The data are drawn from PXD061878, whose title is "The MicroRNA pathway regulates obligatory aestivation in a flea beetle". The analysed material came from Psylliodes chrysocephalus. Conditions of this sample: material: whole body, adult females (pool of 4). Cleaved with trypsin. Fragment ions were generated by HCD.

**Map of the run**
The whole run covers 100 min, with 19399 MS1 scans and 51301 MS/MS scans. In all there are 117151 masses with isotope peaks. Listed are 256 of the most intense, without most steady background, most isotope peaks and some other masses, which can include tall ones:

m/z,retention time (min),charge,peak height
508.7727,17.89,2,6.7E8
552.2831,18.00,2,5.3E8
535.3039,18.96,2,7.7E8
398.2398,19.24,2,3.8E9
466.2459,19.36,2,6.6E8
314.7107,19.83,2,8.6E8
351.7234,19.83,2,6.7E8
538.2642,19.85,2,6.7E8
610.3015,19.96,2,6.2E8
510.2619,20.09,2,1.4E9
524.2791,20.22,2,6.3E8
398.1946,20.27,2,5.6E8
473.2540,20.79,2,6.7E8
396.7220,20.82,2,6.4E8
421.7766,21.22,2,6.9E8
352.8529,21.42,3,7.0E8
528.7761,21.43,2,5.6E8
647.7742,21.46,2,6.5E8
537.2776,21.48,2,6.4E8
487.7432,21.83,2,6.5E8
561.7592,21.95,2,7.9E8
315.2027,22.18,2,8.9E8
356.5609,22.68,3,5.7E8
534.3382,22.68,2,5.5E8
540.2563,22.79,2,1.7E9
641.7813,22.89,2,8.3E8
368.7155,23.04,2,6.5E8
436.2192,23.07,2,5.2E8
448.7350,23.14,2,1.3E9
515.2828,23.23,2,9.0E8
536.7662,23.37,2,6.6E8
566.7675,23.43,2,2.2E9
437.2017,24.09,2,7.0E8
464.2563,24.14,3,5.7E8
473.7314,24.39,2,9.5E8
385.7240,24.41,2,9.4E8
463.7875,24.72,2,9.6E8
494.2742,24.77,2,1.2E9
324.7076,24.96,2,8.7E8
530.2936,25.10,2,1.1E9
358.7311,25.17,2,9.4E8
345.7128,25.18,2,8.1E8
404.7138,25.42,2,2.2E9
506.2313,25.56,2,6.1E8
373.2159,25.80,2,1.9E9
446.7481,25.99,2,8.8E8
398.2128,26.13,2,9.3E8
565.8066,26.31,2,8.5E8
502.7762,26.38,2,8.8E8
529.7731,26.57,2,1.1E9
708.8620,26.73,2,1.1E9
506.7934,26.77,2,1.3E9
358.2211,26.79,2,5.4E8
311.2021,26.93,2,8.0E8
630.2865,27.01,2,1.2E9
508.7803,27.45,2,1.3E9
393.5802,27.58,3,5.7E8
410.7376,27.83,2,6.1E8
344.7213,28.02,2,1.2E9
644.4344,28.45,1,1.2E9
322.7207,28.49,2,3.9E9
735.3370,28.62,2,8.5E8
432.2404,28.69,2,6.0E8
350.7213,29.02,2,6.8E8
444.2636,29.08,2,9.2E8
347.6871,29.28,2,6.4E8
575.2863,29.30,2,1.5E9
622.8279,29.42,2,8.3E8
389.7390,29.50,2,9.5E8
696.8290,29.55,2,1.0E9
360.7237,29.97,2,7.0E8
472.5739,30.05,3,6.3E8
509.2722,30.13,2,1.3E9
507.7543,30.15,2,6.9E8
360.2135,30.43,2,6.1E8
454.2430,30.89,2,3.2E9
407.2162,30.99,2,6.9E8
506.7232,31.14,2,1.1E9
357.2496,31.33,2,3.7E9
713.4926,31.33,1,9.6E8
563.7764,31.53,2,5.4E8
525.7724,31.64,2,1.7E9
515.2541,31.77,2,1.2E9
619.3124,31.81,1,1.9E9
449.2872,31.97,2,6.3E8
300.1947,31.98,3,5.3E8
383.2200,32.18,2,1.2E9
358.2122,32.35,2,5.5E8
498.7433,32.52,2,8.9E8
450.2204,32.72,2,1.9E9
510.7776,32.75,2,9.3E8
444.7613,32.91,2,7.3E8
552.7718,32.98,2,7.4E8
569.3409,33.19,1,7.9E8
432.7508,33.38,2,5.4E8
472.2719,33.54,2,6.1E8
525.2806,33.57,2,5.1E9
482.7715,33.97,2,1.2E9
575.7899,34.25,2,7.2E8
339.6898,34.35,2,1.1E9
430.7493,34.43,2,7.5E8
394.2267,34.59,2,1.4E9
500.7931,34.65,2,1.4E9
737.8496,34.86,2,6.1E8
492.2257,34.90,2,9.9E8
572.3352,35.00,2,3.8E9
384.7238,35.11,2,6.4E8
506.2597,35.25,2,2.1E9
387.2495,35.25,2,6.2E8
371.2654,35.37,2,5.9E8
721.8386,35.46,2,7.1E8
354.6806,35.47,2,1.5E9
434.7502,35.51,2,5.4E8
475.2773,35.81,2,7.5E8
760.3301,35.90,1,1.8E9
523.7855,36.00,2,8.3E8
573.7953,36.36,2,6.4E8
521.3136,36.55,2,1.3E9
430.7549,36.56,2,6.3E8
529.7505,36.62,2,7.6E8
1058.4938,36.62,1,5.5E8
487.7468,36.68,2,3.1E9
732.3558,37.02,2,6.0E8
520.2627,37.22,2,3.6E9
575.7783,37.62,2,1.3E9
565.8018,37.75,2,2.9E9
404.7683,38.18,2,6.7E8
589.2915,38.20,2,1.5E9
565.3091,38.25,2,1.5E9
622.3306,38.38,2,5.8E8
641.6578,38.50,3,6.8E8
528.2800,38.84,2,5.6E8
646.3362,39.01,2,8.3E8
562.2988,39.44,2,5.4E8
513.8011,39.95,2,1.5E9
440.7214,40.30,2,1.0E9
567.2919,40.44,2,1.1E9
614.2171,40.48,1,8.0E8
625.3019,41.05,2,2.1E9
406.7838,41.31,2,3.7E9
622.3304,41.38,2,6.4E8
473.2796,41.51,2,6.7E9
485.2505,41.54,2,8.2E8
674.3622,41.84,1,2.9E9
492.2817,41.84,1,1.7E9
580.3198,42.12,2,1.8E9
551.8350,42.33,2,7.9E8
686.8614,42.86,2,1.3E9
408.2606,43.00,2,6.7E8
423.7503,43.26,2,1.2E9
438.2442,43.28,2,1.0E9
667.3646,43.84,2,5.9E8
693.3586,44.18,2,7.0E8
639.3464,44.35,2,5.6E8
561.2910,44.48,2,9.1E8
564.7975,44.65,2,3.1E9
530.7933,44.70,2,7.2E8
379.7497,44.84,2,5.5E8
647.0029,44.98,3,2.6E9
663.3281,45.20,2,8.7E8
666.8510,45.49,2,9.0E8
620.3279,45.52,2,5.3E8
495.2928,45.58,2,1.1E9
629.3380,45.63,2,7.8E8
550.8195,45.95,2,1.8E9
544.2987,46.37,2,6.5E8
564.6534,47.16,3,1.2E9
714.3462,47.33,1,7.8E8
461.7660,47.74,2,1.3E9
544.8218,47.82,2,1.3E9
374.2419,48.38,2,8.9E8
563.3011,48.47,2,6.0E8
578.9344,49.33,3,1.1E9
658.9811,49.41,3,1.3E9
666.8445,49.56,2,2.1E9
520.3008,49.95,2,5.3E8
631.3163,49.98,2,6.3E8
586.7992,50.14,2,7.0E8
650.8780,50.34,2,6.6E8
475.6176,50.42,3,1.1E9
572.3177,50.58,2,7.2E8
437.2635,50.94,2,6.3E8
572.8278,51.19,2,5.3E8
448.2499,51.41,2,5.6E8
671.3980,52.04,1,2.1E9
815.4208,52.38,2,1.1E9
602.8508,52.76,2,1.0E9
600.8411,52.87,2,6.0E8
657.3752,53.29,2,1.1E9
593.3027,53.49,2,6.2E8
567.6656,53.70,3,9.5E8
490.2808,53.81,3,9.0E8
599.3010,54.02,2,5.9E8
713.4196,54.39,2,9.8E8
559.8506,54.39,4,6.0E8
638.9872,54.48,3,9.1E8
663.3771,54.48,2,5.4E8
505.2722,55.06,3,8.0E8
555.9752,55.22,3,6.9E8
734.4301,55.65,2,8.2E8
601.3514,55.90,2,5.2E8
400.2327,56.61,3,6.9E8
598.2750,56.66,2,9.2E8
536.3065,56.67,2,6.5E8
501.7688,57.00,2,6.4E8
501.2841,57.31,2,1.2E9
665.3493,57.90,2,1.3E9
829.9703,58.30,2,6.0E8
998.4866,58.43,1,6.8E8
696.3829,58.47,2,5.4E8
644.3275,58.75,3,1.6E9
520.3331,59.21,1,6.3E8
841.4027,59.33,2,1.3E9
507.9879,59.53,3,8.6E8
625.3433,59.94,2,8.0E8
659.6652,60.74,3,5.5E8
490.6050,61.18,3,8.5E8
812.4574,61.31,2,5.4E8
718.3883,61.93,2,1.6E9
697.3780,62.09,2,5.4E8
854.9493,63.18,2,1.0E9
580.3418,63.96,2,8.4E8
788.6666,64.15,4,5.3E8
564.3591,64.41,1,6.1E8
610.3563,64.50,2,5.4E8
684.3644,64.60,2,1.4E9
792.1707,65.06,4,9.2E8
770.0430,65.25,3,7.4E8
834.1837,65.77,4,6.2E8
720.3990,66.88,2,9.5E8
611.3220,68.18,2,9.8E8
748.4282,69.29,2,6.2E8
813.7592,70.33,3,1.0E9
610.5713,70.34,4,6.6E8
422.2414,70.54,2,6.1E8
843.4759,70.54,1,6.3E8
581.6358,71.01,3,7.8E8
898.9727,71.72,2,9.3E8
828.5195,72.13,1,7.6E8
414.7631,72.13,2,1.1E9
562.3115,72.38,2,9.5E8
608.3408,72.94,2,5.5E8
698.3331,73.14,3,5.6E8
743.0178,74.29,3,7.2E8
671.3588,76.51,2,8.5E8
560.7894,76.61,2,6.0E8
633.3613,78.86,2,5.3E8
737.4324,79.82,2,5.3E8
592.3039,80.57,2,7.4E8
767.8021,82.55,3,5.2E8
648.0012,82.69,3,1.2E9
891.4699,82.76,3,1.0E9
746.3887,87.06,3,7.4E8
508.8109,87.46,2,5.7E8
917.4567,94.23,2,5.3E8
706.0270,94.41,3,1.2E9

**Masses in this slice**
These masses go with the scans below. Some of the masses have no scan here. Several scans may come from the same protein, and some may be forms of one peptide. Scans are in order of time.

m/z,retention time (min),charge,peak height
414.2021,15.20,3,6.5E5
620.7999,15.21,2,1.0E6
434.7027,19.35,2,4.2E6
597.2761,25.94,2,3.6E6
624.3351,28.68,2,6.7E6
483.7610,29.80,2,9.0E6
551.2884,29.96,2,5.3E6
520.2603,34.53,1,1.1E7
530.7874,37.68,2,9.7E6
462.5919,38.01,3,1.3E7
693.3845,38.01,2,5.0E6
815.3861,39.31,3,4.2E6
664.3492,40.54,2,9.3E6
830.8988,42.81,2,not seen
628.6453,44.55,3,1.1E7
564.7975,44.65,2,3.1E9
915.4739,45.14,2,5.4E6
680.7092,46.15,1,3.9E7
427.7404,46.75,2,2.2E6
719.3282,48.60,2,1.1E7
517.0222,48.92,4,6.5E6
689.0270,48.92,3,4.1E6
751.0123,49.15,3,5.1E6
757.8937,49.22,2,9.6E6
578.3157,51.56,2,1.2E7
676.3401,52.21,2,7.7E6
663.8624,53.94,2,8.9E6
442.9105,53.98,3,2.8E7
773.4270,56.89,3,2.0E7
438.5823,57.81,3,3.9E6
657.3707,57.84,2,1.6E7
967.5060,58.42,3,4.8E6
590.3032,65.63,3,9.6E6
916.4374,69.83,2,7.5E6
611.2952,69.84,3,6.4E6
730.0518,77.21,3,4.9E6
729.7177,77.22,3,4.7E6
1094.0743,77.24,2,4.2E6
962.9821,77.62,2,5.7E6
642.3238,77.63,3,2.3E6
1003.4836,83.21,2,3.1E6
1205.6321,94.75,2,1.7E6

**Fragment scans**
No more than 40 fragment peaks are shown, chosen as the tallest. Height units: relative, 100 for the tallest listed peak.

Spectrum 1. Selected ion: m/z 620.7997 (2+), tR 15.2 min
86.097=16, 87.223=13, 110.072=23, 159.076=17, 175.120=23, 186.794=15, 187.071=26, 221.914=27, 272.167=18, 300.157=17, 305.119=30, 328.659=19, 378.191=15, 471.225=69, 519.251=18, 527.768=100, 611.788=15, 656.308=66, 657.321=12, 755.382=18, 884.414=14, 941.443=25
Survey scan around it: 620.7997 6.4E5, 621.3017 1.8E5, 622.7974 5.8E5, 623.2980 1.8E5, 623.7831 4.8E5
Shortlist: {"GELGEVHETNR": 0.99}
From: type I protein arginine methyltransferase (PSYICH_LOCUS11237, A0A9P0D1L1)
Peak assignments:
175.120,y1
519.251,y4
656.308,y5
328.659,y5^2+
755.382,y6
378.191,y6^2+
884.414,y7
941.443,y8
471.225,y8^2+
527.768,y9^2+
187.071,b2
300.157,b3
159.076,a2
611.788,precursor-H2O^2+
86.097,Imm-L/I
110.072,Imm-H

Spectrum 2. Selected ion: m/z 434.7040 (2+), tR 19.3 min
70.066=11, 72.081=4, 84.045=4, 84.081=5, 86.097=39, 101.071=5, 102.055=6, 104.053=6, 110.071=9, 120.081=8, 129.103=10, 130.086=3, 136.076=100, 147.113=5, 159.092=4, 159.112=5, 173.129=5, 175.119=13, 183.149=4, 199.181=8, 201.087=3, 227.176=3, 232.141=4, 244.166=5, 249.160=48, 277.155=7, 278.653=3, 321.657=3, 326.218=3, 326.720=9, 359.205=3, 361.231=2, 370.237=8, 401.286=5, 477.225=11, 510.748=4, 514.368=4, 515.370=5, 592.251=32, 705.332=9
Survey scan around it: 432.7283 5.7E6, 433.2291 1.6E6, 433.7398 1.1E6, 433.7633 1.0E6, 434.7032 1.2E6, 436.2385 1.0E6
Shortlist: {"YLDNMGR": 0.98}
From: Dolichyl-diphosphooligosaccharide--protein glycosyltransferase subunit 1 (PSYICH_LOCUS916, A0A9P0G5B7)
Peak assignments:
175.119,y1
232.141,y2
477.225,y4
592.251,y5
705.332,y6
277.155,b2
249.160,a2
86.097,Imm-L/I
104.053,Imm-M
136.076,Imm-Y

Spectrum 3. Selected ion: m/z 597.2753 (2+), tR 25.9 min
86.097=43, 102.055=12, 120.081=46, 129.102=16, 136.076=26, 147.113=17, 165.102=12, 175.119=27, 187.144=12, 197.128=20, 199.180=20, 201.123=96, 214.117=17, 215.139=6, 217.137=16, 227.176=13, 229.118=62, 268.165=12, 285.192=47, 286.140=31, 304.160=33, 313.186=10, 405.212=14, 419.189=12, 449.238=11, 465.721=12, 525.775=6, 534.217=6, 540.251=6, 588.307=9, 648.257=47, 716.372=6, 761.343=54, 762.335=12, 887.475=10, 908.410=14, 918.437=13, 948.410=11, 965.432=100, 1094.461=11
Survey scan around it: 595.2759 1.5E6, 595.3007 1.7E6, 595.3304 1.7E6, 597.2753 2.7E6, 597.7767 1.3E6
Shortlist: {"VEGFINDDER": 0.99}
From: GMP synthase (glutamine-hydrolyzing) (PSYICH_LOCUS12116, A0A9P0D1R1)
Peak assignments:
175.119,y1
304.160,y2
419.189,y3
534.217,y4
648.257,y5
761.343,y6
908.410,y7
965.432,y8
229.118,b2
286.140,b3
948.410,y8-NH3
201.123,a2
86.097,Imm-L/I
102.055,Imm-E
120.081,Imm-F

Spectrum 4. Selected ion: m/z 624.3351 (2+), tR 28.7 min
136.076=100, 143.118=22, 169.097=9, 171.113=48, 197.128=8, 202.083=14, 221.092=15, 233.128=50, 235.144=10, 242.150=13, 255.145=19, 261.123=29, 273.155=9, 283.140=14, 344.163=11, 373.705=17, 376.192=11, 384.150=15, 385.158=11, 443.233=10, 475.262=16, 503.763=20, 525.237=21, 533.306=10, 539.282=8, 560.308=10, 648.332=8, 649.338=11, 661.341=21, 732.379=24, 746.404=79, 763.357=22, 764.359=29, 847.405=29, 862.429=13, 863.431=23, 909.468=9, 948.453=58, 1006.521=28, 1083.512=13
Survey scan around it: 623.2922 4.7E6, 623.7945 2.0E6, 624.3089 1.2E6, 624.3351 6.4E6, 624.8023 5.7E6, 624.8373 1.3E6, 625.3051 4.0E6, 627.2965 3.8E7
Shortlist: {"GLAPYPSSISQK": 0.90}
From: Dolichyl-diphosphooligosaccharide--protein glycosyltransferase subunit 1 (PSYICH_LOCUS916, A0A9P0G5B7)
Peak assignments:
746.404,y7
373.705,y7^2+
909.468,y8
1006.521,y9
503.763,y9^2+
539.282,y10^2+
171.113,b2
242.150,b3
143.118,a2
136.076,Imm-Y
Probably co-isolated: GGSVTDAWVNSR, charge 2, m/z 624.80; its peaks: b3 202.083, y3 376.192, y4 475.262, y5 661.341, y6 732.379, y7 847.405, y8 948.453

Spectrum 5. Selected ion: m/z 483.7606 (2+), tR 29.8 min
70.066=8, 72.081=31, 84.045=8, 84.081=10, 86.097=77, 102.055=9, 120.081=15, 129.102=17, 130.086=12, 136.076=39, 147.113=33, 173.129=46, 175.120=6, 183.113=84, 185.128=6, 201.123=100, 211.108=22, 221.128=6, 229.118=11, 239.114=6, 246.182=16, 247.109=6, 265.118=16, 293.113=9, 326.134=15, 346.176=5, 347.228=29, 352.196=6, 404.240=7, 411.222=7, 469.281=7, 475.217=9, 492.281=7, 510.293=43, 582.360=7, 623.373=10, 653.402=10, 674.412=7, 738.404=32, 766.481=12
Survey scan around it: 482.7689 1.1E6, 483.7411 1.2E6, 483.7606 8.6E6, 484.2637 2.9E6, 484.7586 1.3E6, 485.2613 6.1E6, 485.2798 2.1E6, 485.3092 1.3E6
Shortlist: {"EVDLYTVK": 0.98}
From: type I protein arginine methyltransferase (PSYICH_LOCUS11237, A0A9P0D1L1)
Peak assignments:
147.113,y1
246.182,y2
347.228,y3
510.293,y4
623.373,y5
738.404,y6
229.118,b2
129.102,y1-H2O
130.086,y1-NH3
492.281,y4-H2O
211.108,b2-H2O
326.134,b3-H2O
102.055,a1
201.123,a2
247.109,int YT-H2O
265.118,int YT
72.081,Imm-V
84.045,Imm-E-H2O
84.081,Imm-K-NH3
86.097,Imm-L/I
136.076,Imm-Y

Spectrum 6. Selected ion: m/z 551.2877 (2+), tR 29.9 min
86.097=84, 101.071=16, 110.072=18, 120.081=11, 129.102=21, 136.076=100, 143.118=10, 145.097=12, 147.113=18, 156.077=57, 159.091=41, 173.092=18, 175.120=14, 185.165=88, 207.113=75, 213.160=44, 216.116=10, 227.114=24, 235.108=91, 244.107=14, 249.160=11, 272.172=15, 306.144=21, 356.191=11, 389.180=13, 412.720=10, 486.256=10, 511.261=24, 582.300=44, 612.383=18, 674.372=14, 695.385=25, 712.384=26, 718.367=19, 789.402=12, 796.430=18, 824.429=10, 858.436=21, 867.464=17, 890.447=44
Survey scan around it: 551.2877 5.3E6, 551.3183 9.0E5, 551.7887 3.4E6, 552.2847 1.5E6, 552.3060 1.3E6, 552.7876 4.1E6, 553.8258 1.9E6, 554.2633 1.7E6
Shortlist: {"YAATLAGNLAH": 0.99}
From: VWFA domain-containing protein (PSYICH_LOCUS4565, A0A9P0CR17)
Peak assignments:
156.077,y1
227.114,y2
511.261,y5
582.300,y6
695.385,y7
796.430,y8
867.464,y9
235.108,b2
306.144,b3
389.180,b4-H2O
858.436,b9-NH3
207.113,a2
145.097,int AT-CO
173.092,int AT
356.191,int LAGN
86.097,Imm-L/I
110.072,Imm-H
136.076,Imm-Y

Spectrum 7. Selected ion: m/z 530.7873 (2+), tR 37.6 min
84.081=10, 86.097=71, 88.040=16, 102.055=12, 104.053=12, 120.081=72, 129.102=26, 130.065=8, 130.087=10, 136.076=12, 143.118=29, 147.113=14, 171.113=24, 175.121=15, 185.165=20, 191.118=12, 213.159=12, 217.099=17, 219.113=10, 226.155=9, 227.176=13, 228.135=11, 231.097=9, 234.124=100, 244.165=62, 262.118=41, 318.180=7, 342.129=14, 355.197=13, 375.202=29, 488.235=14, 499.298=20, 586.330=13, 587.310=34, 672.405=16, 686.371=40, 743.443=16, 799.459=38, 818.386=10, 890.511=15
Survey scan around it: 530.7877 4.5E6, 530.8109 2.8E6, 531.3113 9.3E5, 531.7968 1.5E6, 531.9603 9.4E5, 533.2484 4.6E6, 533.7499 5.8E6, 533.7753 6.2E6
Shortlist: {"NFLVVDEPK": 0.99}
From: Dolichyl-diphosphooligosaccharide--protein glycosyltransferase subunit 1 (PSYICH_LOCUS916, A0A9P0G5B7)
Peak assignments:
147.113,y1
244.165,y2
488.235,y4
686.371,y6
799.459,y7
262.118,b2
375.202,b3
129.102,y1-H2O
130.087,y1-NH3
226.155,y2-H2O
355.197,y3-H2O
234.124,a2
185.165,int LV-CO
213.159,int LV
342.129,int DEP
84.081,Imm-K-NH3
86.097,Imm-L/I
88.040,Imm-D
102.055,Imm-E
120.081,Imm-F
Probably co-isolated: VAFALQNGLK, charge 2, m/z 530.81; its peaks: b2 171.113, b3 318.180, y6 672.405, y7 743.443, y8 890.511

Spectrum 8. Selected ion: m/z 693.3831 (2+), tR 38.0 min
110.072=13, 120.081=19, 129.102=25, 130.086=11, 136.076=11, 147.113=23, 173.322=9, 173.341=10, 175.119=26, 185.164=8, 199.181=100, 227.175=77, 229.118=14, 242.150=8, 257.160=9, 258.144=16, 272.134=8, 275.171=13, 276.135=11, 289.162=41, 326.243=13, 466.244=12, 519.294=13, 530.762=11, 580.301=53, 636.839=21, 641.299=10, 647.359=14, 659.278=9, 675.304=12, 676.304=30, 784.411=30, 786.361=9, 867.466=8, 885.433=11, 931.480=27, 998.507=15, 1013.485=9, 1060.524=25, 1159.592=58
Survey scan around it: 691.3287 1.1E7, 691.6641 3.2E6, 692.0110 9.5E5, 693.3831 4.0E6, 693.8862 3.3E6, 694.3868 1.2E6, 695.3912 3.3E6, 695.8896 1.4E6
Shortlist: {"IIVEFHQMLQK": 0.99}
From: GMP synthase (glutamine-hydrolyzing) (PSYICH_LOCUS12116, A0A9P0D1R1)
Peak assignments:
147.113,y1
275.171,y2
519.294,y4
647.359,y5
784.411,y6
931.480,y7
466.244,y7^2+
1060.524,y8
530.762,y8^2+
1159.592,y9
580.301,y9^2+
636.839,y10^2+
227.175,b2
326.243,b3
867.466,b7
998.507,b8
129.102,y1-H2O
130.086,y1-NH3
257.160,y2-H2O
258.144,y2-NH3
199.181,a2
229.118,int VE
242.150,int LQ
110.072,Imm-H
120.081,Imm-F

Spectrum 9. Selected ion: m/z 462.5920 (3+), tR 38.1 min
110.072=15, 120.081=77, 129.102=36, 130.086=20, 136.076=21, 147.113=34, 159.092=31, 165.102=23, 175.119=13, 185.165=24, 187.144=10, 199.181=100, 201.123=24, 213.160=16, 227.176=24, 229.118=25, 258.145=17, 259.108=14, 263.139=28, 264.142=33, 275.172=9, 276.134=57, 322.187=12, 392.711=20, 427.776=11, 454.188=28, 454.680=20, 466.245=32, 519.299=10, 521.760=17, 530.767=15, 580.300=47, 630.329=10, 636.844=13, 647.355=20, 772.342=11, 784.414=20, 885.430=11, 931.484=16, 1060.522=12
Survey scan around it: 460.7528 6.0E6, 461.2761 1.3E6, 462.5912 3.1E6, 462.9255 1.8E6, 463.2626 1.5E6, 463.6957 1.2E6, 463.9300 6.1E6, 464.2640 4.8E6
The same neutral mass as scan 8, in a different charge state and at about the same time. The peaks in common include scan 8's y5, y6, y7, y7^2+, y8, y8^2+, y9^2+ and y10^2+.
Shortlist: {"IIVEFHQMLQK": 0.99}
From: GMP synthase (glutamine-hydrolyzing) (PSYICH_LOCUS12116, A0A9P0D1R1)
Peak assignments:
147.113,y1
275.172,y2
519.299,y4
647.355,y5
784.414,y6
392.711,y6^2+
931.484,y7
466.245,y7^2+
1060.522,y8
530.767,y8^2+
580.300,y9^2+
636.844,y10^2+
227.176,b2
129.102,y1-H2O
130.086,y1-NH3
258.145,y2-NH3
630.329,y5-NH3
521.760,y8-H2O^2+
199.181,a2
185.165,int IV-CO
201.123,int VE-CO
213.160,int IV
229.118,int VE
110.072,Imm-H
120.081,Imm-F

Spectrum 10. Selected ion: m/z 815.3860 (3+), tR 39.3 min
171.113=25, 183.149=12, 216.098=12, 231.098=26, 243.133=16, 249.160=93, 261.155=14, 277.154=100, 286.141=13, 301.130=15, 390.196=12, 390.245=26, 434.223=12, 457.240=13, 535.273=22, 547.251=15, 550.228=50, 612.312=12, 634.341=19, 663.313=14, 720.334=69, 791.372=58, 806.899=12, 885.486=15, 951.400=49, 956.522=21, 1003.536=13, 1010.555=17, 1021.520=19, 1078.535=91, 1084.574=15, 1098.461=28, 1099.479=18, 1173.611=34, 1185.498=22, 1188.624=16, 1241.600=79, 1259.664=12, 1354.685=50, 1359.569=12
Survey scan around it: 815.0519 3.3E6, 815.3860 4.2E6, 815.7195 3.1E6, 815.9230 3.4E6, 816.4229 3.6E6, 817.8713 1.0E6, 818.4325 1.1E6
Shortlist: {"VADNFKPIAQSSSFC[+57.0215]AGIC[+57.0215]NEK isolated at M+1": 0.99}
From: GMP synthase (glutamine-hydrolyzing) (PSYICH_LOCUS12116, A0A9P0D1R1)
Peak assignments:
390.196,y3
550.228,y4
663.313,y5
720.334,y6
791.372,y7
951.400,y8
1098.461,y9
1185.498,y10
1359.569,y12
171.113,b2
286.141,b3
547.251,b5
885.486,b8
956.522,b9
1084.574,b10
1241.600,b12-NH3
216.098,int QS

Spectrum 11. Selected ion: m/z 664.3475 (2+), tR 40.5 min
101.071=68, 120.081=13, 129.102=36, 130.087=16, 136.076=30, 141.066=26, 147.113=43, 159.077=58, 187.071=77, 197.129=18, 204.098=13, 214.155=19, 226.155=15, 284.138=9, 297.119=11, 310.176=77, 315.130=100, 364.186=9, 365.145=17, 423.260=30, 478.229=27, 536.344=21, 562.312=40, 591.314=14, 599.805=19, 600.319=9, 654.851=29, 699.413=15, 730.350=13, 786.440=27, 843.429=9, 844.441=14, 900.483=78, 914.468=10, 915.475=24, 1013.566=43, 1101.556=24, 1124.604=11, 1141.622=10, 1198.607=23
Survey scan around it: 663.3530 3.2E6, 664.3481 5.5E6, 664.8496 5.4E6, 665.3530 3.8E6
Shortlist: {"GEQINSYLIYK": 0.99}
From: Dolichyl-diphosphooligosaccharide--protein glycosyltransferase subunit 1 (PSYICH_LOCUS916, A0A9P0G5B7)
Peak assignments:
147.113,y1
310.176,y2
423.260,y3
536.344,y4
699.413,y5
786.440,y6
900.483,y7
1013.566,y8
1141.622,y9
187.071,b2
315.130,b3
129.102,y1-H2O
130.087,y1-NH3
1124.604,y9-NH3
562.312,y9-H2O^2+
297.119,b3-H2O
159.077,a2
364.186,int SYL
365.145,int NSY
478.229,int INSY
101.071,Imm-Q
136.076,Imm-Y

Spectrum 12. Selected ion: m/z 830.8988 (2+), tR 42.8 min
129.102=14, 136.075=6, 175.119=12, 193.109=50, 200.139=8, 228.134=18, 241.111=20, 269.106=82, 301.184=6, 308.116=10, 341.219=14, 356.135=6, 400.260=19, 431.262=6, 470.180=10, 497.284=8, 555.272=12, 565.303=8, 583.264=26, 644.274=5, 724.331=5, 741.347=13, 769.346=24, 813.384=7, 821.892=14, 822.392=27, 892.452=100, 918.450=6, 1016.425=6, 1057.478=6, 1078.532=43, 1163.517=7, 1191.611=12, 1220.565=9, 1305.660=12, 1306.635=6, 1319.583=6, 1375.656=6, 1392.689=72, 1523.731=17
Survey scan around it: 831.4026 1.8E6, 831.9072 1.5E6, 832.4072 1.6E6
Shortlist: {"HMSNLWPTEYNLR": 0.99}
From: Uncharacterized protein (PSYICH_LOCUS8423, A0A9P0GF62)
Peak assignments:
175.119,y1
565.303,y4
892.452,y7
1078.532,y8
1191.611,y9
1305.660,y10
1392.689,y11
1523.731,y12
269.106,b2
356.135,b3
470.180,b4
583.264,b5
769.346,b6
1375.656,y11-NH3
241.111,a2
555.272,a5
741.347,a6
821.892,precursor-H2O^2+
822.392,precursor-NH3^2+
200.139,int NL-CO
228.134,int NL
136.075,Imm-Y

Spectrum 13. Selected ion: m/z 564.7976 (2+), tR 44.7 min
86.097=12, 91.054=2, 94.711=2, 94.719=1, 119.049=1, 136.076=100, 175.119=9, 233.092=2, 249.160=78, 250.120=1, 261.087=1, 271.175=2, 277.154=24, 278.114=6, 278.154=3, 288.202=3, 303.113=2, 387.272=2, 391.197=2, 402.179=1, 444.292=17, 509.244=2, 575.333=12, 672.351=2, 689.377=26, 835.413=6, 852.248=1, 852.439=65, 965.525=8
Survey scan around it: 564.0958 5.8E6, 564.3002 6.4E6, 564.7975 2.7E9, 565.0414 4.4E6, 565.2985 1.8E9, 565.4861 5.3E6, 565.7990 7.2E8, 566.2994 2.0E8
Shortlist: unassigned

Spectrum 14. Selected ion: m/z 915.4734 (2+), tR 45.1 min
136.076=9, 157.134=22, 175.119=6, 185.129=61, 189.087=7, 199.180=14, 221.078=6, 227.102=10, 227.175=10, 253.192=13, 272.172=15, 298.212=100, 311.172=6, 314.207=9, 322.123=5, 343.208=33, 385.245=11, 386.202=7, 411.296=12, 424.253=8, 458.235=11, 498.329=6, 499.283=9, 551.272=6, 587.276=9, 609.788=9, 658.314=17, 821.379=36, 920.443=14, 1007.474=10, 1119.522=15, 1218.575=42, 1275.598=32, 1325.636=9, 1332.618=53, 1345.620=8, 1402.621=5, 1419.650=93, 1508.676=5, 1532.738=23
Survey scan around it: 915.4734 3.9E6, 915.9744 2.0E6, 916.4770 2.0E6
Shortlist: {"AIIISGGPNSVYAEDAPR": 0.99}
From: GMP synthase (glutamine-hydrolyzing) (PSYICH_LOCUS12116, A0A9P0D1R1)
Peak assignments:
175.119,y1
272.172,y2
343.208,y3
458.235,y4
587.276,y5
658.314,y6
821.379,y7
920.443,y8
1007.474,y9
1218.575,y11
609.788,y11^2+
1275.598,y12
1332.618,y13
1419.650,y14
1532.738,y15
185.129,b2
298.212,b3
411.296,b4
498.329,b5
1402.621,y14-NH3
157.134,a2
199.180,int II-CO
227.175,int II
314.207,int IIS
136.076,Imm-Y

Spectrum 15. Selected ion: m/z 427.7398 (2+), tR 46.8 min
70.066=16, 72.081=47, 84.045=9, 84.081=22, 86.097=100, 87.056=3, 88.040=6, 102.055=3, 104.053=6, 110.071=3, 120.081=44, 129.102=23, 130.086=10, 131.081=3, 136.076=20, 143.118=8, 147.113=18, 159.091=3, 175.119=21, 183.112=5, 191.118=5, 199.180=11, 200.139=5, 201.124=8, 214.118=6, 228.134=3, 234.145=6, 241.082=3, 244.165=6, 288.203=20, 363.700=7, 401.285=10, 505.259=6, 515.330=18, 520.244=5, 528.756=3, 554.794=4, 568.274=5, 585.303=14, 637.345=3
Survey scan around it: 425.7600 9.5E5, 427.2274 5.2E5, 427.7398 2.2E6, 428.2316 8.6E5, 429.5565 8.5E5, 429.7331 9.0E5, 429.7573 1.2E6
Shortlist: {"[-17.0265]-QEVNILR": 0.75}
From: phosphorylase kinase (PSYICH_LOCUS12318, A0A9P0D5W2), if the peptide is right
Peak assignments:
175.119,y1
288.203,y2
401.285,y3
515.330,y4
241.082,b2
84.045,a1
200.139,int NI-CO
214.118,int VN
228.134,int NI
72.081,Imm-V
86.097,Imm-L/I
87.056,Imm-N
102.055,Imm-E

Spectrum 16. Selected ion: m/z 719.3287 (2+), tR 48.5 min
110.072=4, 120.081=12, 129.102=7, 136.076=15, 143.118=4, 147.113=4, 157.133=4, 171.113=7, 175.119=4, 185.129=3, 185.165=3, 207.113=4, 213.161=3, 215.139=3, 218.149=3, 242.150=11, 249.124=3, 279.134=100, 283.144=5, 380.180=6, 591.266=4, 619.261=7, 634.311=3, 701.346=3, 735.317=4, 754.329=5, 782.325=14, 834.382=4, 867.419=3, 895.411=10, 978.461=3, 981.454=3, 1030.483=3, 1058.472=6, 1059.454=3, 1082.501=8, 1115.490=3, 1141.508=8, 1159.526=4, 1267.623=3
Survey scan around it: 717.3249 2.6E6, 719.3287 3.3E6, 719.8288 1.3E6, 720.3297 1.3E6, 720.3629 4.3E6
Shortlist: {"YFGNHYIYTPY": 0.99}
From: Dolichyl-diphosphooligosaccharide--protein glycosyltransferase subunit 1 (PSYICH_LOCUS916, A0A9P0G5B7)
Peak assignments:
279.134,y2
380.180,y3
619.261,b5
782.325,b6
895.411,b7
1058.472,b8
1159.526,b9
1141.508,b9-H2O
283.144,a2
591.266,a5
754.329,a6
867.419,a7
1030.483,a8
110.072,Imm-H
120.081,Imm-F
136.076,Imm-Y

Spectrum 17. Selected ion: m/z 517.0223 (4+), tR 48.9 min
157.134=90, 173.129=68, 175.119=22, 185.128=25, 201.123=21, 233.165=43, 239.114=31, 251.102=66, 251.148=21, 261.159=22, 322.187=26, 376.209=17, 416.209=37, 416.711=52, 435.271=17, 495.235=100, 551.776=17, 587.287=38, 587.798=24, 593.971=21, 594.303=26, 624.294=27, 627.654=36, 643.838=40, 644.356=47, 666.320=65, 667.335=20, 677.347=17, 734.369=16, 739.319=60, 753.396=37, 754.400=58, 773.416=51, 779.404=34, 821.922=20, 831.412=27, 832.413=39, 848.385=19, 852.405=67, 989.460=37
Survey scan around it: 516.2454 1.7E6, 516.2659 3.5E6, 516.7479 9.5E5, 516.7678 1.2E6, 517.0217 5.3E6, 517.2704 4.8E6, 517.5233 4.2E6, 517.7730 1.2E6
Shortlist: {"ALTHDQIIAIHIDNGFMR": 0.99}
From: GMP synthase (glutamine-hydrolyzing) (PSYICH_LOCUS12116, A0A9P0D1R1)
Peak assignments:
175.119,y1
624.294,y5
739.319,y6
852.405,y7
989.460,y8
495.235,y8^2+
551.776,y9^2+
643.838,y11^2+
821.922,y14^2+
593.971,y15^3+
627.654,y16^3+
185.128,b2
666.320,b6
779.404,b7
157.134,a2
239.114,int TH
251.148,int IH
322.187,int AIH
435.271,int IAIH
594.303,y15^3+ 13C

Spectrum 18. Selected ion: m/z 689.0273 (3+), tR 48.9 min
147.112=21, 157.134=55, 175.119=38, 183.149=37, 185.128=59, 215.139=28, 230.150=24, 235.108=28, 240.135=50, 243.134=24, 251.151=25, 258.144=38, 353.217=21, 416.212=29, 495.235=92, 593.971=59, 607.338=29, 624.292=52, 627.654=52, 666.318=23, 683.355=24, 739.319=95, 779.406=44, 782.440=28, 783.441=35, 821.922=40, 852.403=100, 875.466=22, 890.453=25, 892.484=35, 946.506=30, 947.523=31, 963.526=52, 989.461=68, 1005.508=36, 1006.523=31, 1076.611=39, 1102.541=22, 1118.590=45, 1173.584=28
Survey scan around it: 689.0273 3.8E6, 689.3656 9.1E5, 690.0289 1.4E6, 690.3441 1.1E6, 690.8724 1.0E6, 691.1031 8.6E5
Same neutral mass as scan 17, in a different charge state and at about the same time. The peaks in common include that scan's y5, y6, y7, y8, y8^2+, y14^2+, y15^3+ and y16^3+.
Shortlist: {"ALTHDQIIAIHIDNGFMR": 0.99}
From: GMP synthase (glutamine-hydrolyzing) (PSYICH_LOCUS12116, A0A9P0D1R1)
Peak assignments:
175.119,y1
624.292,y5
739.319,y6
852.403,y7
989.461,y8
495.235,y8^2+
1102.541,y9
1173.584,y10
821.922,y14^2+
890.453,y15^2+
593.971,y15^3+
627.654,y16^3+
185.128,b2
666.318,b6
779.406,b7
892.484,b8
963.526,b9
1076.611,b10
607.338,b11^2+
875.466,b8-NH3
946.506,b9-NH3
157.134,a2
683.355,precursor-NH3^3+
215.139,int LT
251.151,int IH

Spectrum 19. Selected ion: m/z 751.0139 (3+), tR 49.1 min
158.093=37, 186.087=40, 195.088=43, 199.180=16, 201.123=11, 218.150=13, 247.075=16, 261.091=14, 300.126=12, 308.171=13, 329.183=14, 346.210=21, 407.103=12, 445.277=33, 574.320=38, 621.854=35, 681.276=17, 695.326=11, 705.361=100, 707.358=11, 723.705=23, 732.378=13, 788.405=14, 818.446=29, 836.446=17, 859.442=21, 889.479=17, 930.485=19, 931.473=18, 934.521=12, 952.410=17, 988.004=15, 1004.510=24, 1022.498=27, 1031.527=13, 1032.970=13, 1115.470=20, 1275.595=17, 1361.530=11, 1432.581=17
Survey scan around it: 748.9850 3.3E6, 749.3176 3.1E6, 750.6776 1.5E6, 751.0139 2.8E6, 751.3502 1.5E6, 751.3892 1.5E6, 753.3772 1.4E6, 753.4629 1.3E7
Shortlist: {"NANAVTHEDYMDAIMEVQAK isolated at M+1": 0.99}
From: AAA+ ATPase domain-containing protein (PSYICH_LOCUS3124, A0A9P0G9P2)
Peak assignments:
218.150,y2
346.210,y3
445.277,y4
574.320,y5
705.361,y6
818.446,y7
889.479,y8
1004.510,y9
1032.970,y18^2+
186.087,b2
300.126,b3
952.410,b9
1115.470,b10
1361.530,b12
681.276,b12^2+
1432.581,b13
201.123,y2-NH3
329.183,y3-NH3
158.093,a2
247.075,int MD
261.091,int ME

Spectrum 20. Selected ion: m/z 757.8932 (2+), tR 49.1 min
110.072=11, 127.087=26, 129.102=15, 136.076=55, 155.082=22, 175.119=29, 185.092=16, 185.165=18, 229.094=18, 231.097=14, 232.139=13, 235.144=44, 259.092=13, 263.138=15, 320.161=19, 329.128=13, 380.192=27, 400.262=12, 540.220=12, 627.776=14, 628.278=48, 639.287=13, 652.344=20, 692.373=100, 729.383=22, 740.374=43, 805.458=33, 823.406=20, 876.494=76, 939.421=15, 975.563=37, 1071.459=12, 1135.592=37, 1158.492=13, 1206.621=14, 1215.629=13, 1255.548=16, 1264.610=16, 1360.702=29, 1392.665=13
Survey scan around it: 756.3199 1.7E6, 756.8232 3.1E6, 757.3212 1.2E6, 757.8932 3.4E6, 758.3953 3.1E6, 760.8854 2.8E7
Shortlist: {"GPGPAC[+57.0215]VALPSYIGR": 0.99}
From: Outer dense fiber protein 3 (PSYICH_LOCUS11298, A0A9P0D656)
Peak assignments:
175.119,y1
232.139,y2
692.373,y6
805.458,y7
876.494,y8
975.563,y9
1135.592,y10
1206.621,y11
652.344,y12^2+
1360.702,y13
729.383,y14^2+
155.082,b2
380.192,b5
540.220,b6
639.287,b7
823.406,b9
127.087,a2
185.092,int PS
329.128,int PAC[+57.0215]
136.076,Imm-Y

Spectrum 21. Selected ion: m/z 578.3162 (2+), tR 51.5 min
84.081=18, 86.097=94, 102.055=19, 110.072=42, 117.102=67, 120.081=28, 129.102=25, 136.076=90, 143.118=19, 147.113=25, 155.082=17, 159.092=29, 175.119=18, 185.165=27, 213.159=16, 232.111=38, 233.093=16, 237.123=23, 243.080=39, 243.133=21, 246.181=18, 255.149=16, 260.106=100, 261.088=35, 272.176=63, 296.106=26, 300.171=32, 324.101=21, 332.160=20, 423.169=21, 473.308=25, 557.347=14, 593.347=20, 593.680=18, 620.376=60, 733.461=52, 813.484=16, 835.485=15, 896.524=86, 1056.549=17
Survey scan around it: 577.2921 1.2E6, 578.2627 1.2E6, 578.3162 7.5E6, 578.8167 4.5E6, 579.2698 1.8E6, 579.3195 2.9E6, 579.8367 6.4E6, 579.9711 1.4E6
Shortlist: {"VC[+57.0215]YIFGGIVK": 0.99}
From: GMP synthase (glutamine-hydrolyzing) (PSYICH_LOCUS12116, A0A9P0D1R1)
Peak assignments:
147.113,y1
246.181,y2
473.308,y5
620.376,y6
733.461,y7
896.524,y8
1056.549,y9
260.106,b2
423.169,b3
129.102,y1-H2O
232.111,a2
185.165,int IV-CO
213.159,int IV
296.106,int C[+57.0215]Y-CO
324.101,int C[+57.0215]Y
84.081,Imm-K-NH3
86.097,Imm-L/I
120.081,Imm-F
136.076,Imm-Y

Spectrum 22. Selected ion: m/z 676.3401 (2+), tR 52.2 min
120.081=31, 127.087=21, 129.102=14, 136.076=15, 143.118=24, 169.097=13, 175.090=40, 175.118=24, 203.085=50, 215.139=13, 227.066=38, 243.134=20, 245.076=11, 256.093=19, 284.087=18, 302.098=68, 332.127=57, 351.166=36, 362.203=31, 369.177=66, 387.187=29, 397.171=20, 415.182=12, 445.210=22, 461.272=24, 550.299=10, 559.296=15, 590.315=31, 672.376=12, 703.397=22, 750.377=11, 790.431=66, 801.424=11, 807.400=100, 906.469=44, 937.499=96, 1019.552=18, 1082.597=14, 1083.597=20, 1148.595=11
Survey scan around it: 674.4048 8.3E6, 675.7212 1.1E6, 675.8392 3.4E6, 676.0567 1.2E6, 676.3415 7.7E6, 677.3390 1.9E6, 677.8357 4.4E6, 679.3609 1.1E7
Shortlist: {"EDGIFSIEVNTK": 0.99}
From: GMP synthase (glutamine-hydrolyzing) (PSYICH_LOCUS12116, A0A9P0D1R1)
Peak assignments:
362.203,y3
461.272,y4
590.315,y5
703.397,y6
790.431,y7
937.499,y8
245.076,b2
302.098,b3
415.182,b4
129.102,y1-H2O
227.066,b2-H2O
284.087,b3-H2O
397.171,b4-H2O
387.187,a4
120.081,Imm-F

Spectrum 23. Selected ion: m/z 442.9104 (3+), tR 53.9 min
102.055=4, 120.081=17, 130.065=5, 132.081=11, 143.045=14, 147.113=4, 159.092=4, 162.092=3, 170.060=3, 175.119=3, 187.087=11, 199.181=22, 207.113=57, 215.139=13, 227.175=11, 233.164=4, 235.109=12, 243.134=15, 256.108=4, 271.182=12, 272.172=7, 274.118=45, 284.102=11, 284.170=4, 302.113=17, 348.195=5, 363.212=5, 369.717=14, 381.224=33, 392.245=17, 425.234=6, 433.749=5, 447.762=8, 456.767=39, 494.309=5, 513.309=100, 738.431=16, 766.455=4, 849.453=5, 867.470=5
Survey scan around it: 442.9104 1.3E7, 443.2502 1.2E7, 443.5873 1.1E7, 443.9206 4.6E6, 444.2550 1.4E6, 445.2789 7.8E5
Shortlist: {"DWIELELRPR": 0.99}
From: Dolichyl-diphosphooligosaccharide--protein glycosyltransferase subunit 1 (PSYICH_LOCUS916, A0A9P0G5B7)
Peak assignments:
175.119,y1
272.172,y2
271.182,y4^2+
392.245,y6^2+
456.767,y7^2+
513.309,y8^2+
302.113,b2
766.455,y6-NH3
447.762,y7-H2O^2+
284.102,b2-H2O
274.118,a2
215.139,int IE-CO
243.134,int IE
102.055,Imm-E
159.092,Imm-W
Probably co-isolated: SFIIEPFIPHK, charge 3, m/z 443.25; its peaks: y1 147.113, b2 235.109, y2 284.170, y3 381.224, y4 494.309, y6 738.431, y7 867.470

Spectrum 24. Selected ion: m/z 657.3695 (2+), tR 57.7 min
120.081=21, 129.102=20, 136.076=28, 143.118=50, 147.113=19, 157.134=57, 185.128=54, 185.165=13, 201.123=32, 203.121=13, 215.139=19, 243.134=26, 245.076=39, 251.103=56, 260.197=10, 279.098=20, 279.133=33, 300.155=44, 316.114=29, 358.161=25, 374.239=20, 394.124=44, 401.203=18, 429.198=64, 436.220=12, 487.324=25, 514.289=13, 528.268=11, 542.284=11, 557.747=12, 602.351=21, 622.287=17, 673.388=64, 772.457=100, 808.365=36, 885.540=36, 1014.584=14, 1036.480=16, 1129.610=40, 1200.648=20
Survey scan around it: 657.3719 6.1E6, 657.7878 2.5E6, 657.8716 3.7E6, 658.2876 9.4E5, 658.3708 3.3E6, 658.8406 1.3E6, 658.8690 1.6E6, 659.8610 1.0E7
Shortlist: {"IADEIVADLNLK": 0.99}
From: GMP synthase (glutamine-hydrolyzing) (PSYICH_LOCUS12116, A0A9P0D1R1)
Peak assignments:
147.113,y1
260.197,y2
374.239,y3
487.324,y4
602.351,y5
673.388,y6
772.457,y7
885.540,y8
1014.584,y9
1129.610,y10
1200.648,y11
185.128,b2
300.155,b3
429.198,b4
542.284,b5
129.102,y1-H2O
157.134,a2
401.203,a4
514.289,a5
215.139,int EI-CO
243.134,int EI
245.076,int DE
316.114,int ADE
358.161,int DEI

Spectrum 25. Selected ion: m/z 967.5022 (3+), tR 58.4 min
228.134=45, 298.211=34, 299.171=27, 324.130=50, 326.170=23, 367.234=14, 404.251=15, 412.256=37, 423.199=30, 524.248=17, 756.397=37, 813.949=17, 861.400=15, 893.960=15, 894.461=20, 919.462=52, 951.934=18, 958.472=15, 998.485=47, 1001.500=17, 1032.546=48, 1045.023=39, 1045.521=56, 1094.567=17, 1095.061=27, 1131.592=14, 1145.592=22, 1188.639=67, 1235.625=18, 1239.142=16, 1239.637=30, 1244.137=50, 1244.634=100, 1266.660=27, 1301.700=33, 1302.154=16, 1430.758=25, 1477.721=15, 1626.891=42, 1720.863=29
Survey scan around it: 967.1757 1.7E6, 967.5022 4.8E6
Shortlist: {"LAINPTTVSSQC[+57.0215]PVELGVLYTNHGTVK isolated at M+2": 0.60, "LAIN[+0.9840]PTTVSSQC[+57.0215]PVELGVLYTNHGTVK isolated at M+1": 0.15, "LAINPTTVSSQ[+0.9840]C[+57.0215]PVELGVLYTNHGTVK isolated at M+1": 0.10}
Deamidation and a 13C precursor both add about 1 Da.
From: VWFA domain-containing protein (PSYICH_LOCUS4565, A0A9P0CR17)
Peak assignments under the best match:
404.251,y4
756.397,y7
919.462,y8
1032.546,y9
1188.639,y11
1301.700,y12
1430.758,y13
1626.891,y15
813.949,y15^2+
893.960,y16^2+
1001.500,y18^2+
1045.023,y19^2+
1094.567,y20^2+
1244.137,y23^2+
298.211,b3
412.256,b4
1235.625,y23-NH3^2+
1239.142,b23-H2O^2+
1239.637,b23-NH3^2+
228.134,int IN
299.171,int AIN
326.170,int PVE
894.461,y16^2+ 13C
1045.521,y19^2+ 13C
1095.061,y20^2+ 13C
1244.634,y23^2+ 13C

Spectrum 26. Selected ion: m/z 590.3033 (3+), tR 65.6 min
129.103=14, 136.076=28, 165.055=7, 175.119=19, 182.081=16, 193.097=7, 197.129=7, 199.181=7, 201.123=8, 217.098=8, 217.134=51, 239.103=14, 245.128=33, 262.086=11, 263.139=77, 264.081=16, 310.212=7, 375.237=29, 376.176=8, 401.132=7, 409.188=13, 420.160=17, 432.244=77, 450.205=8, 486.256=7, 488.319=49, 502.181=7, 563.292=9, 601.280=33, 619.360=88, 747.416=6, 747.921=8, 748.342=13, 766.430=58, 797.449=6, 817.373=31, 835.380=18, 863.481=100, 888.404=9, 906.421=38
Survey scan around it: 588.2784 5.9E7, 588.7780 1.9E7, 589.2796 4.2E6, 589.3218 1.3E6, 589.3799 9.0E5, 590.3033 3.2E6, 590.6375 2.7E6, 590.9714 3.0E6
Shortlist: {"KEDLDFSAPFMLTVR": 0.99}
From: type I protein arginine methyltransferase (PSYICH_LOCUS11237, A0A9P0D1L1)
Peak assignments:
175.119,y1
375.237,y3
488.319,y4
619.360,y5
766.430,y6
863.481,y7
432.244,y7^2+
486.256,b4
601.280,b5
835.380,b7
906.421,b8
817.373,b7-H2O
409.188,b7-H2O^2+
888.404,b8-H2O
201.123,int TV
217.134,int PF-CO
245.128,int PF

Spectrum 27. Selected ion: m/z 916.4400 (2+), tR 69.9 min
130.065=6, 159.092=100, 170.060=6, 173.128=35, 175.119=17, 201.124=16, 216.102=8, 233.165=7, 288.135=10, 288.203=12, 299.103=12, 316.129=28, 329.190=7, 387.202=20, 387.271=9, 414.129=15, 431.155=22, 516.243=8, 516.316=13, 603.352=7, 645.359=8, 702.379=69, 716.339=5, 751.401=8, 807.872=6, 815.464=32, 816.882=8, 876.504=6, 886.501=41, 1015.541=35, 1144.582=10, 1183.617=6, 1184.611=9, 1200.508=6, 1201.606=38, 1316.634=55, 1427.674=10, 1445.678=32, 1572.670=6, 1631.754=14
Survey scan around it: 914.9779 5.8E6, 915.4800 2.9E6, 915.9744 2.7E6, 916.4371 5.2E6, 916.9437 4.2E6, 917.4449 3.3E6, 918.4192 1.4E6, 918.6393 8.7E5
Shortlist: {"SIWEDGEEALGEEVLR": 0.99}
From: AAA+ ATPase domain-containing protein (PSYICH_LOCUS3124, A0A9P0G9P2)
Peak assignments:
175.119,y1
288.203,y2
387.271,y3
516.316,y4
645.359,y5
702.379,y6
815.464,y7
886.501,y8
1015.541,y9
1144.582,y10
1201.606,y11
1316.634,y12
1445.678,y13
1631.754,y14
201.124,b2
387.202,b3
516.243,b4
1427.674,y13-H2O
807.872,y14-NH3^2+
173.128,a2
288.135,int WE-CO
316.129,int WE
431.155,int WED
159.092,Imm-W

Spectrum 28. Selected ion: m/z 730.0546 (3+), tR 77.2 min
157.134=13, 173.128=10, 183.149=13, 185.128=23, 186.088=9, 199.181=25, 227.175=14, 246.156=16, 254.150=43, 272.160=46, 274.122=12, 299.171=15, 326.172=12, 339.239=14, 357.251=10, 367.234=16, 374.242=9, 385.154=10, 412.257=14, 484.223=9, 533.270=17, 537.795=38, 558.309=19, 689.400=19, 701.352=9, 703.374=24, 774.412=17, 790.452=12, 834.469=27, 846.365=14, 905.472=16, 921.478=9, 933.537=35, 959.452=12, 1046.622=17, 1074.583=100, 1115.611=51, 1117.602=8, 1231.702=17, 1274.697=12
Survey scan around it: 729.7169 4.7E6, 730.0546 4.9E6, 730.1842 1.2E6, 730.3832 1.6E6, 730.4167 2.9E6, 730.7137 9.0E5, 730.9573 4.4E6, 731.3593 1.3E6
Shortlist: {"ELC[+57.0215]VESQIIPLDTPAFNIK isolated at M+1": 0.90}
From: GMP synthase (glutamine-hydrolyzing) (PSYICH_LOCUS12116, A0A9P0D1R1)
Peak assignments:
374.242,y3
689.400,y6
790.452,y7
905.472,y8
1115.611,y10
558.309,y10^2+
846.365,b7
959.452,b8
385.154,b3-H2O
484.223,b4-H2O
326.172,int PLD

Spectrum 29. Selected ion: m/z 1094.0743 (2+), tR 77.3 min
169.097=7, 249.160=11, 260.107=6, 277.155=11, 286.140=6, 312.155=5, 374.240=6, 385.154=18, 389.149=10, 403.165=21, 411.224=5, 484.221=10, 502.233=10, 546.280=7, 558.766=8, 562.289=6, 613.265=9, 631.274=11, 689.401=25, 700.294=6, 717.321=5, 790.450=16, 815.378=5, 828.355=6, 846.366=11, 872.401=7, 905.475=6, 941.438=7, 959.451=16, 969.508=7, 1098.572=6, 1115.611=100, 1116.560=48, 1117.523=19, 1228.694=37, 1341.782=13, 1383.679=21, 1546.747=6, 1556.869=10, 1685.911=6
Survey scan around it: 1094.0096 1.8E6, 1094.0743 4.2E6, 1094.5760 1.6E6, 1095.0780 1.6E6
Shortlist: {"ELC[+57.0215]VESQIIPLDTPAFNIK": 0.99}
From: GMP synthase (glutamine-hydrolyzing) (PSYICH_LOCUS12116, A0A9P0D1R1)
Peak assignments:
374.240,y3
689.401,y6
790.450,y7
905.475,y8
1115.611,y10
1228.694,y11
1341.782,y12
1556.869,y14
1685.911,y15
403.165,b3
502.233,b4
631.274,b5
846.366,b7
959.451,b8
385.154,b3-H2O
484.221,b4-H2O
613.265,b5-H2O
700.294,b6-H2O
828.355,b7-H2O
941.438,b8-H2O
169.097,int PA
260.107,int C[+57.0215]V
389.149,int C[+57.0215]VE

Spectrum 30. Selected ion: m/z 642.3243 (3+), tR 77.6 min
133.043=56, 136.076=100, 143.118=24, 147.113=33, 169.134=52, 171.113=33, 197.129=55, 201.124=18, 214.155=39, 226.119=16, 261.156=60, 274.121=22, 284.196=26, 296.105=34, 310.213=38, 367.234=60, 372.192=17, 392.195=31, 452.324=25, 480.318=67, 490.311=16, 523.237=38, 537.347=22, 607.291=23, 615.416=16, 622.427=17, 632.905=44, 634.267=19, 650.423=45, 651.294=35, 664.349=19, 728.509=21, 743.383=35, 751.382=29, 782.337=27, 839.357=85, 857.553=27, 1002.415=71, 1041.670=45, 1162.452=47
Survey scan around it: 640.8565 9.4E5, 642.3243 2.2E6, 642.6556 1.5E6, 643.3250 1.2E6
Shortlist: {"IGLPVLGIC[+57.0215]YGMQMMNK": 0.99}
From: GMP synthase (glutamine-hydrolyzing) (PSYICH_LOCUS12116, A0A9P0D1R1)
Peak assignments:
147.113,y1
261.156,y2
392.195,y3
523.237,y4
651.294,y5
782.337,y6
839.357,y7
1002.415,y8
1162.452,y9
171.113,b2
284.196,b3
480.318,b5
650.423,b7
634.267,y5-NH3
143.118,a2
452.324,a5
622.427,a7
169.134,int PV-CO
197.129,int PV
274.121,int IC[+57.0215]
310.213,int LPV
367.234,int GLPV
133.043,Imm-C(cam)
136.076,Imm-Y

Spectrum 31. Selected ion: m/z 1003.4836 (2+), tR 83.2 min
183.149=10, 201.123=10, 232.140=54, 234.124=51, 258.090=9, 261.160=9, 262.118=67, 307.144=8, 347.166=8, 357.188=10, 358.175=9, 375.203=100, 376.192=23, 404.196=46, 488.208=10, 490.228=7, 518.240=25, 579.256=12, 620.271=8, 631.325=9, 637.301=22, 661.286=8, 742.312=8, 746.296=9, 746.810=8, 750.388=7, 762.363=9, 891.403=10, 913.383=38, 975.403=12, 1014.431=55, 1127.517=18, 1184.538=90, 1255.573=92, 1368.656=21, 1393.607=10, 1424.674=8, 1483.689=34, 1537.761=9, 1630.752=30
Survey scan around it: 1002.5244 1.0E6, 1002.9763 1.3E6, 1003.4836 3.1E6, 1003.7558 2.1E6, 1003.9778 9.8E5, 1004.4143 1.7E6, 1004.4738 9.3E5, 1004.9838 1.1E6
Shortlist: {"NFLFDIAGLTGNYTMDGR isolated at M+1": 0.99}
From: GMP synthase (glutamine-hydrolyzing) (PSYICH_LOCUS12116, A0A9P0D1R1)
Peak assignments:
232.140,y2
347.166,y3
579.256,y5
742.312,y6
913.383,y8
1014.431,y9
1127.517,y10
1184.538,y11
1255.573,y12
1368.656,y13
1483.689,y14
1630.752,y15
262.118,b2
375.203,b3
637.301,b5
750.388,b6
357.188,b3-H2O
358.175,b3-NH3
620.271,b5-NH3
234.124,a2
261.160,int FL

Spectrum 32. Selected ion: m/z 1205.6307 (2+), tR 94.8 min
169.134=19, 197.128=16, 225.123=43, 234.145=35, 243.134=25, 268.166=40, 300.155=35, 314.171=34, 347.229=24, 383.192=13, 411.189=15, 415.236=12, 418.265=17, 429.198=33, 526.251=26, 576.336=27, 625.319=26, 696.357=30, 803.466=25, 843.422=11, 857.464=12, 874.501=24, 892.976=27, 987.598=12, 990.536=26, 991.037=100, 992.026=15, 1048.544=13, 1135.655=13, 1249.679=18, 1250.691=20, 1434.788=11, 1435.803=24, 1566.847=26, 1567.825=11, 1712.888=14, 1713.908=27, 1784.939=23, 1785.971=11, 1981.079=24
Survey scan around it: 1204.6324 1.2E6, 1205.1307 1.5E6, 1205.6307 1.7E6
Shortlist: not identified

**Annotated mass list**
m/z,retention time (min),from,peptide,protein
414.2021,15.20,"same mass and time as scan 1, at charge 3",GELGEVHETNR,type I protein arginine methyltransferase (A0A9P0D1L1)
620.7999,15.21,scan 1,GELGEVHETNR,type I protein arginine methyltransferase (A0A9P0D1L1)
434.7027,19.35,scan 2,YLDNMGR,Dolichyl-diphosphooligosaccharide--protein glycosyltransferase subunit 1 (A0A9P0G5B7)
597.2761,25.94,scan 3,VEGFINDDER,GMP synthase (glutamine-hydrolyzing) (A0A9P0D1R1)
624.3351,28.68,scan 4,GLAPYPSSISQK,Dolichyl-diphosphooligosaccharide--protein glycosyltransferase subunit 1 (A0A9P0G5B7)
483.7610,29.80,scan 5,EVDLYTVK,type I protein arginine methyltransferase (A0A9P0D1L1)
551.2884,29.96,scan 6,YAATLAGNLAH,VWFA domain-containing protein (A0A9P0CR17)
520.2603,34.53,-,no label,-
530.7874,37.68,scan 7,NFLVVDEPK,Dolichyl-diphosphooligosaccharide--protein glycosyltransferase subunit 1 (A0A9P0G5B7)
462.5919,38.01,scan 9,IIVEFHQMLQK,GMP synthase (glutamine-hydrolyzing) (A0A9P0D1R1)
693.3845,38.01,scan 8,IIVEFHQMLQK,GMP synthase (glutamine-hydrolyzing) (A0A9P0D1R1)
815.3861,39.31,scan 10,VADNFKPIAQSSSFC[+57.0215]AGIC[+57.0215]NEK isolated at M+1,GMP synthase (glutamine-hydrolyzing) (A0A9P0D1R1)
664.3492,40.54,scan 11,GEQINSYLIYK,Dolichyl-diphosphooligosaccharide--protein glycosyltransferase subunit 1 (A0A9P0G5B7)
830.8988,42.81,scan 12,HMSNLWPTEYNLR,Uncharacterized protein (A0A9P0GF62)
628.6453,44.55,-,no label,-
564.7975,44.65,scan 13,no label,-
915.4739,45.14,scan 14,AIIISGGPNSVYAEDAPR,GMP synthase (glutamine-hydrolyzing) (A0A9P0D1R1)
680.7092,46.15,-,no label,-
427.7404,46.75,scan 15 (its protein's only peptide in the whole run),[-17.0265]-QEVNILR (uncertain),"phosphorylase kinase (A0A9P0D5W2), if the peptide is right (rests on one peptide)"
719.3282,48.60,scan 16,YFGNHYIYTPY,Dolichyl-diphosphooligosaccharide--protein glycosyltransferase subunit 1 (A0A9P0G5B7)
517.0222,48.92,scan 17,ALTHDQIIAIHIDNGFMR,GMP synthase (glutamine-hydrolyzing) (A0A9P0D1R1)
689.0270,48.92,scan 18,ALTHDQIIAIHIDNGFMR,GMP synthase (glutamine-hydrolyzing) (A0A9P0D1R1)
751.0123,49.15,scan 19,NANAVTHEDYMDAIMEVQAK isolated at M+1,AAA+ ATPase domain-containing protein (A0A9P0G9P2)
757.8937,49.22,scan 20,GPGPAC[+57.0215]VALPSYIGR,Outer dense fiber protein 3 (A0A9P0D656)
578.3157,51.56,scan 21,VC[+57.0215]YIFGGIVK,GMP synthase (glutamine-hydrolyzing) (A0A9P0D1R1)
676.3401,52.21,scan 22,EDGIFSIEVNTK,GMP synthase (glutamine-hydrolyzing) (A0A9P0D1R1)
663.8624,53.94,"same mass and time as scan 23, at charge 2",DWIELELRPR,Dolichyl-diphosphooligosaccharide--protein glycosyltransferase subunit 1 (A0A9P0G5B7)
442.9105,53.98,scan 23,DWIELELRPR,Dolichyl-diphosphooligosaccharide--protein glycosyltransferase subunit 1 (A0A9P0G5B7)
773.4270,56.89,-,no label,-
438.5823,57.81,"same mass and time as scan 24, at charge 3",IADEIVADLNLK,GMP synthase (glutamine-hydrolyzing) (A0A9P0D1R1)
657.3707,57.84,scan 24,IADEIVADLNLK,GMP synthase (glutamine-hydrolyzing) (A0A9P0D1R1)
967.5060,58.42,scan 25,LAINPTTVSSQC[+57.0215]PVELGVLYTNHGTVK isolated at M+2 (uncertain),VWFA domain-containing protein (A0A9P0CR17)
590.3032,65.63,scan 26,KEDLDFSAPFMLTVR,type I protein arginine methyltransferase (A0A9P0D1L1)
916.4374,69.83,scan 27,SIWEDGEEALGEEVLR,AAA+ ATPase domain-containing protein (A0A9P0G9P2)
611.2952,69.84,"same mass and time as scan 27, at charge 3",SIWEDGEEALGEEVLR,AAA+ ATPase domain-containing protein (A0A9P0G9P2)
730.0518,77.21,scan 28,ELC[+57.0215]VESQIIPLDTPAFNIK isolated at M+1,GMP synthase (glutamine-hydrolyzing) (A0A9P0D1R1)
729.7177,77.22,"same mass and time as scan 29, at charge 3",ELC[+57.0215]VESQIIPLDTPAFNIK,GMP synthase (glutamine-hydrolyzing) (A0A9P0D1R1)
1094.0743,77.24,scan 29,ELC[+57.0215]VESQIIPLDTPAFNIK,GMP synthase (glutamine-hydrolyzing) (A0A9P0D1R1)
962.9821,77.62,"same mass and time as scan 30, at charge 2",IGLPVLGIC[+57.0215]YGMQMMNK,GMP synthase (glutamine-hydrolyzing) (A0A9P0D1R1)
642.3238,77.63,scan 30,IGLPVLGIC[+57.0215]YGMQMMNK,GMP synthase (glutamine-hydrolyzing) (A0A9P0D1R1)
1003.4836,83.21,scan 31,NFLFDIAGLTGNYTMDGR isolated at M+1,GMP synthase (glutamine-hydrolyzing) (A0A9P0D1R1)
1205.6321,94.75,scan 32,no label,-

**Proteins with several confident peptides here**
- Scans 1, 5 and 26: 3 peptides of type I protein arginine methyltransferase (PSYICH_LOCUS11237, A0A9P0D1L1). These scans cover residues 283-305 and 386-396 of its 400 residues.
- Scans 2, 4, 7, 11, 16 and 23: 6 peptides of Dolichyl-diphosphooligosaccharide--protein glycosyltransferase subunit 1 (PSYICH_LOCUS916, A0A9P0G5B7). These scans cover residues 17-27, 58-66, 124-135, 142-152, 296-305 and 387-393 of its 459 residues.
- Scans 3, 8, 9, 10, 14, 17, 18, 21, 22, 24, 28, 29, 30 and 31: 11 peptides of GMP synthase (glutamine-hydrolyzing) (PSYICH_LOCUS12116, A0A9P0D1R1). These scans cover residues 41-59, 65-82, 90-106, 119-130, 154-175, 199-216, 253-270, 340-351, 461-471, 479-488 and 553-562 of its 686 residues.
- Scans 6 and 25: 2 peptides of VWFA domain-containing protein (PSYICH_LOCUS4565, A0A9P0CR17). These scans cover residues 201-227 and 251-261 of its 772 residues.
- Scans 19 and 27: 2 peptides of AAA+ ATPase domain-containing protein (PSYICH_LOCUS3124, A0A9P0G9P2). These scans cover residues 8-23 and 399-418 of its 427 residues.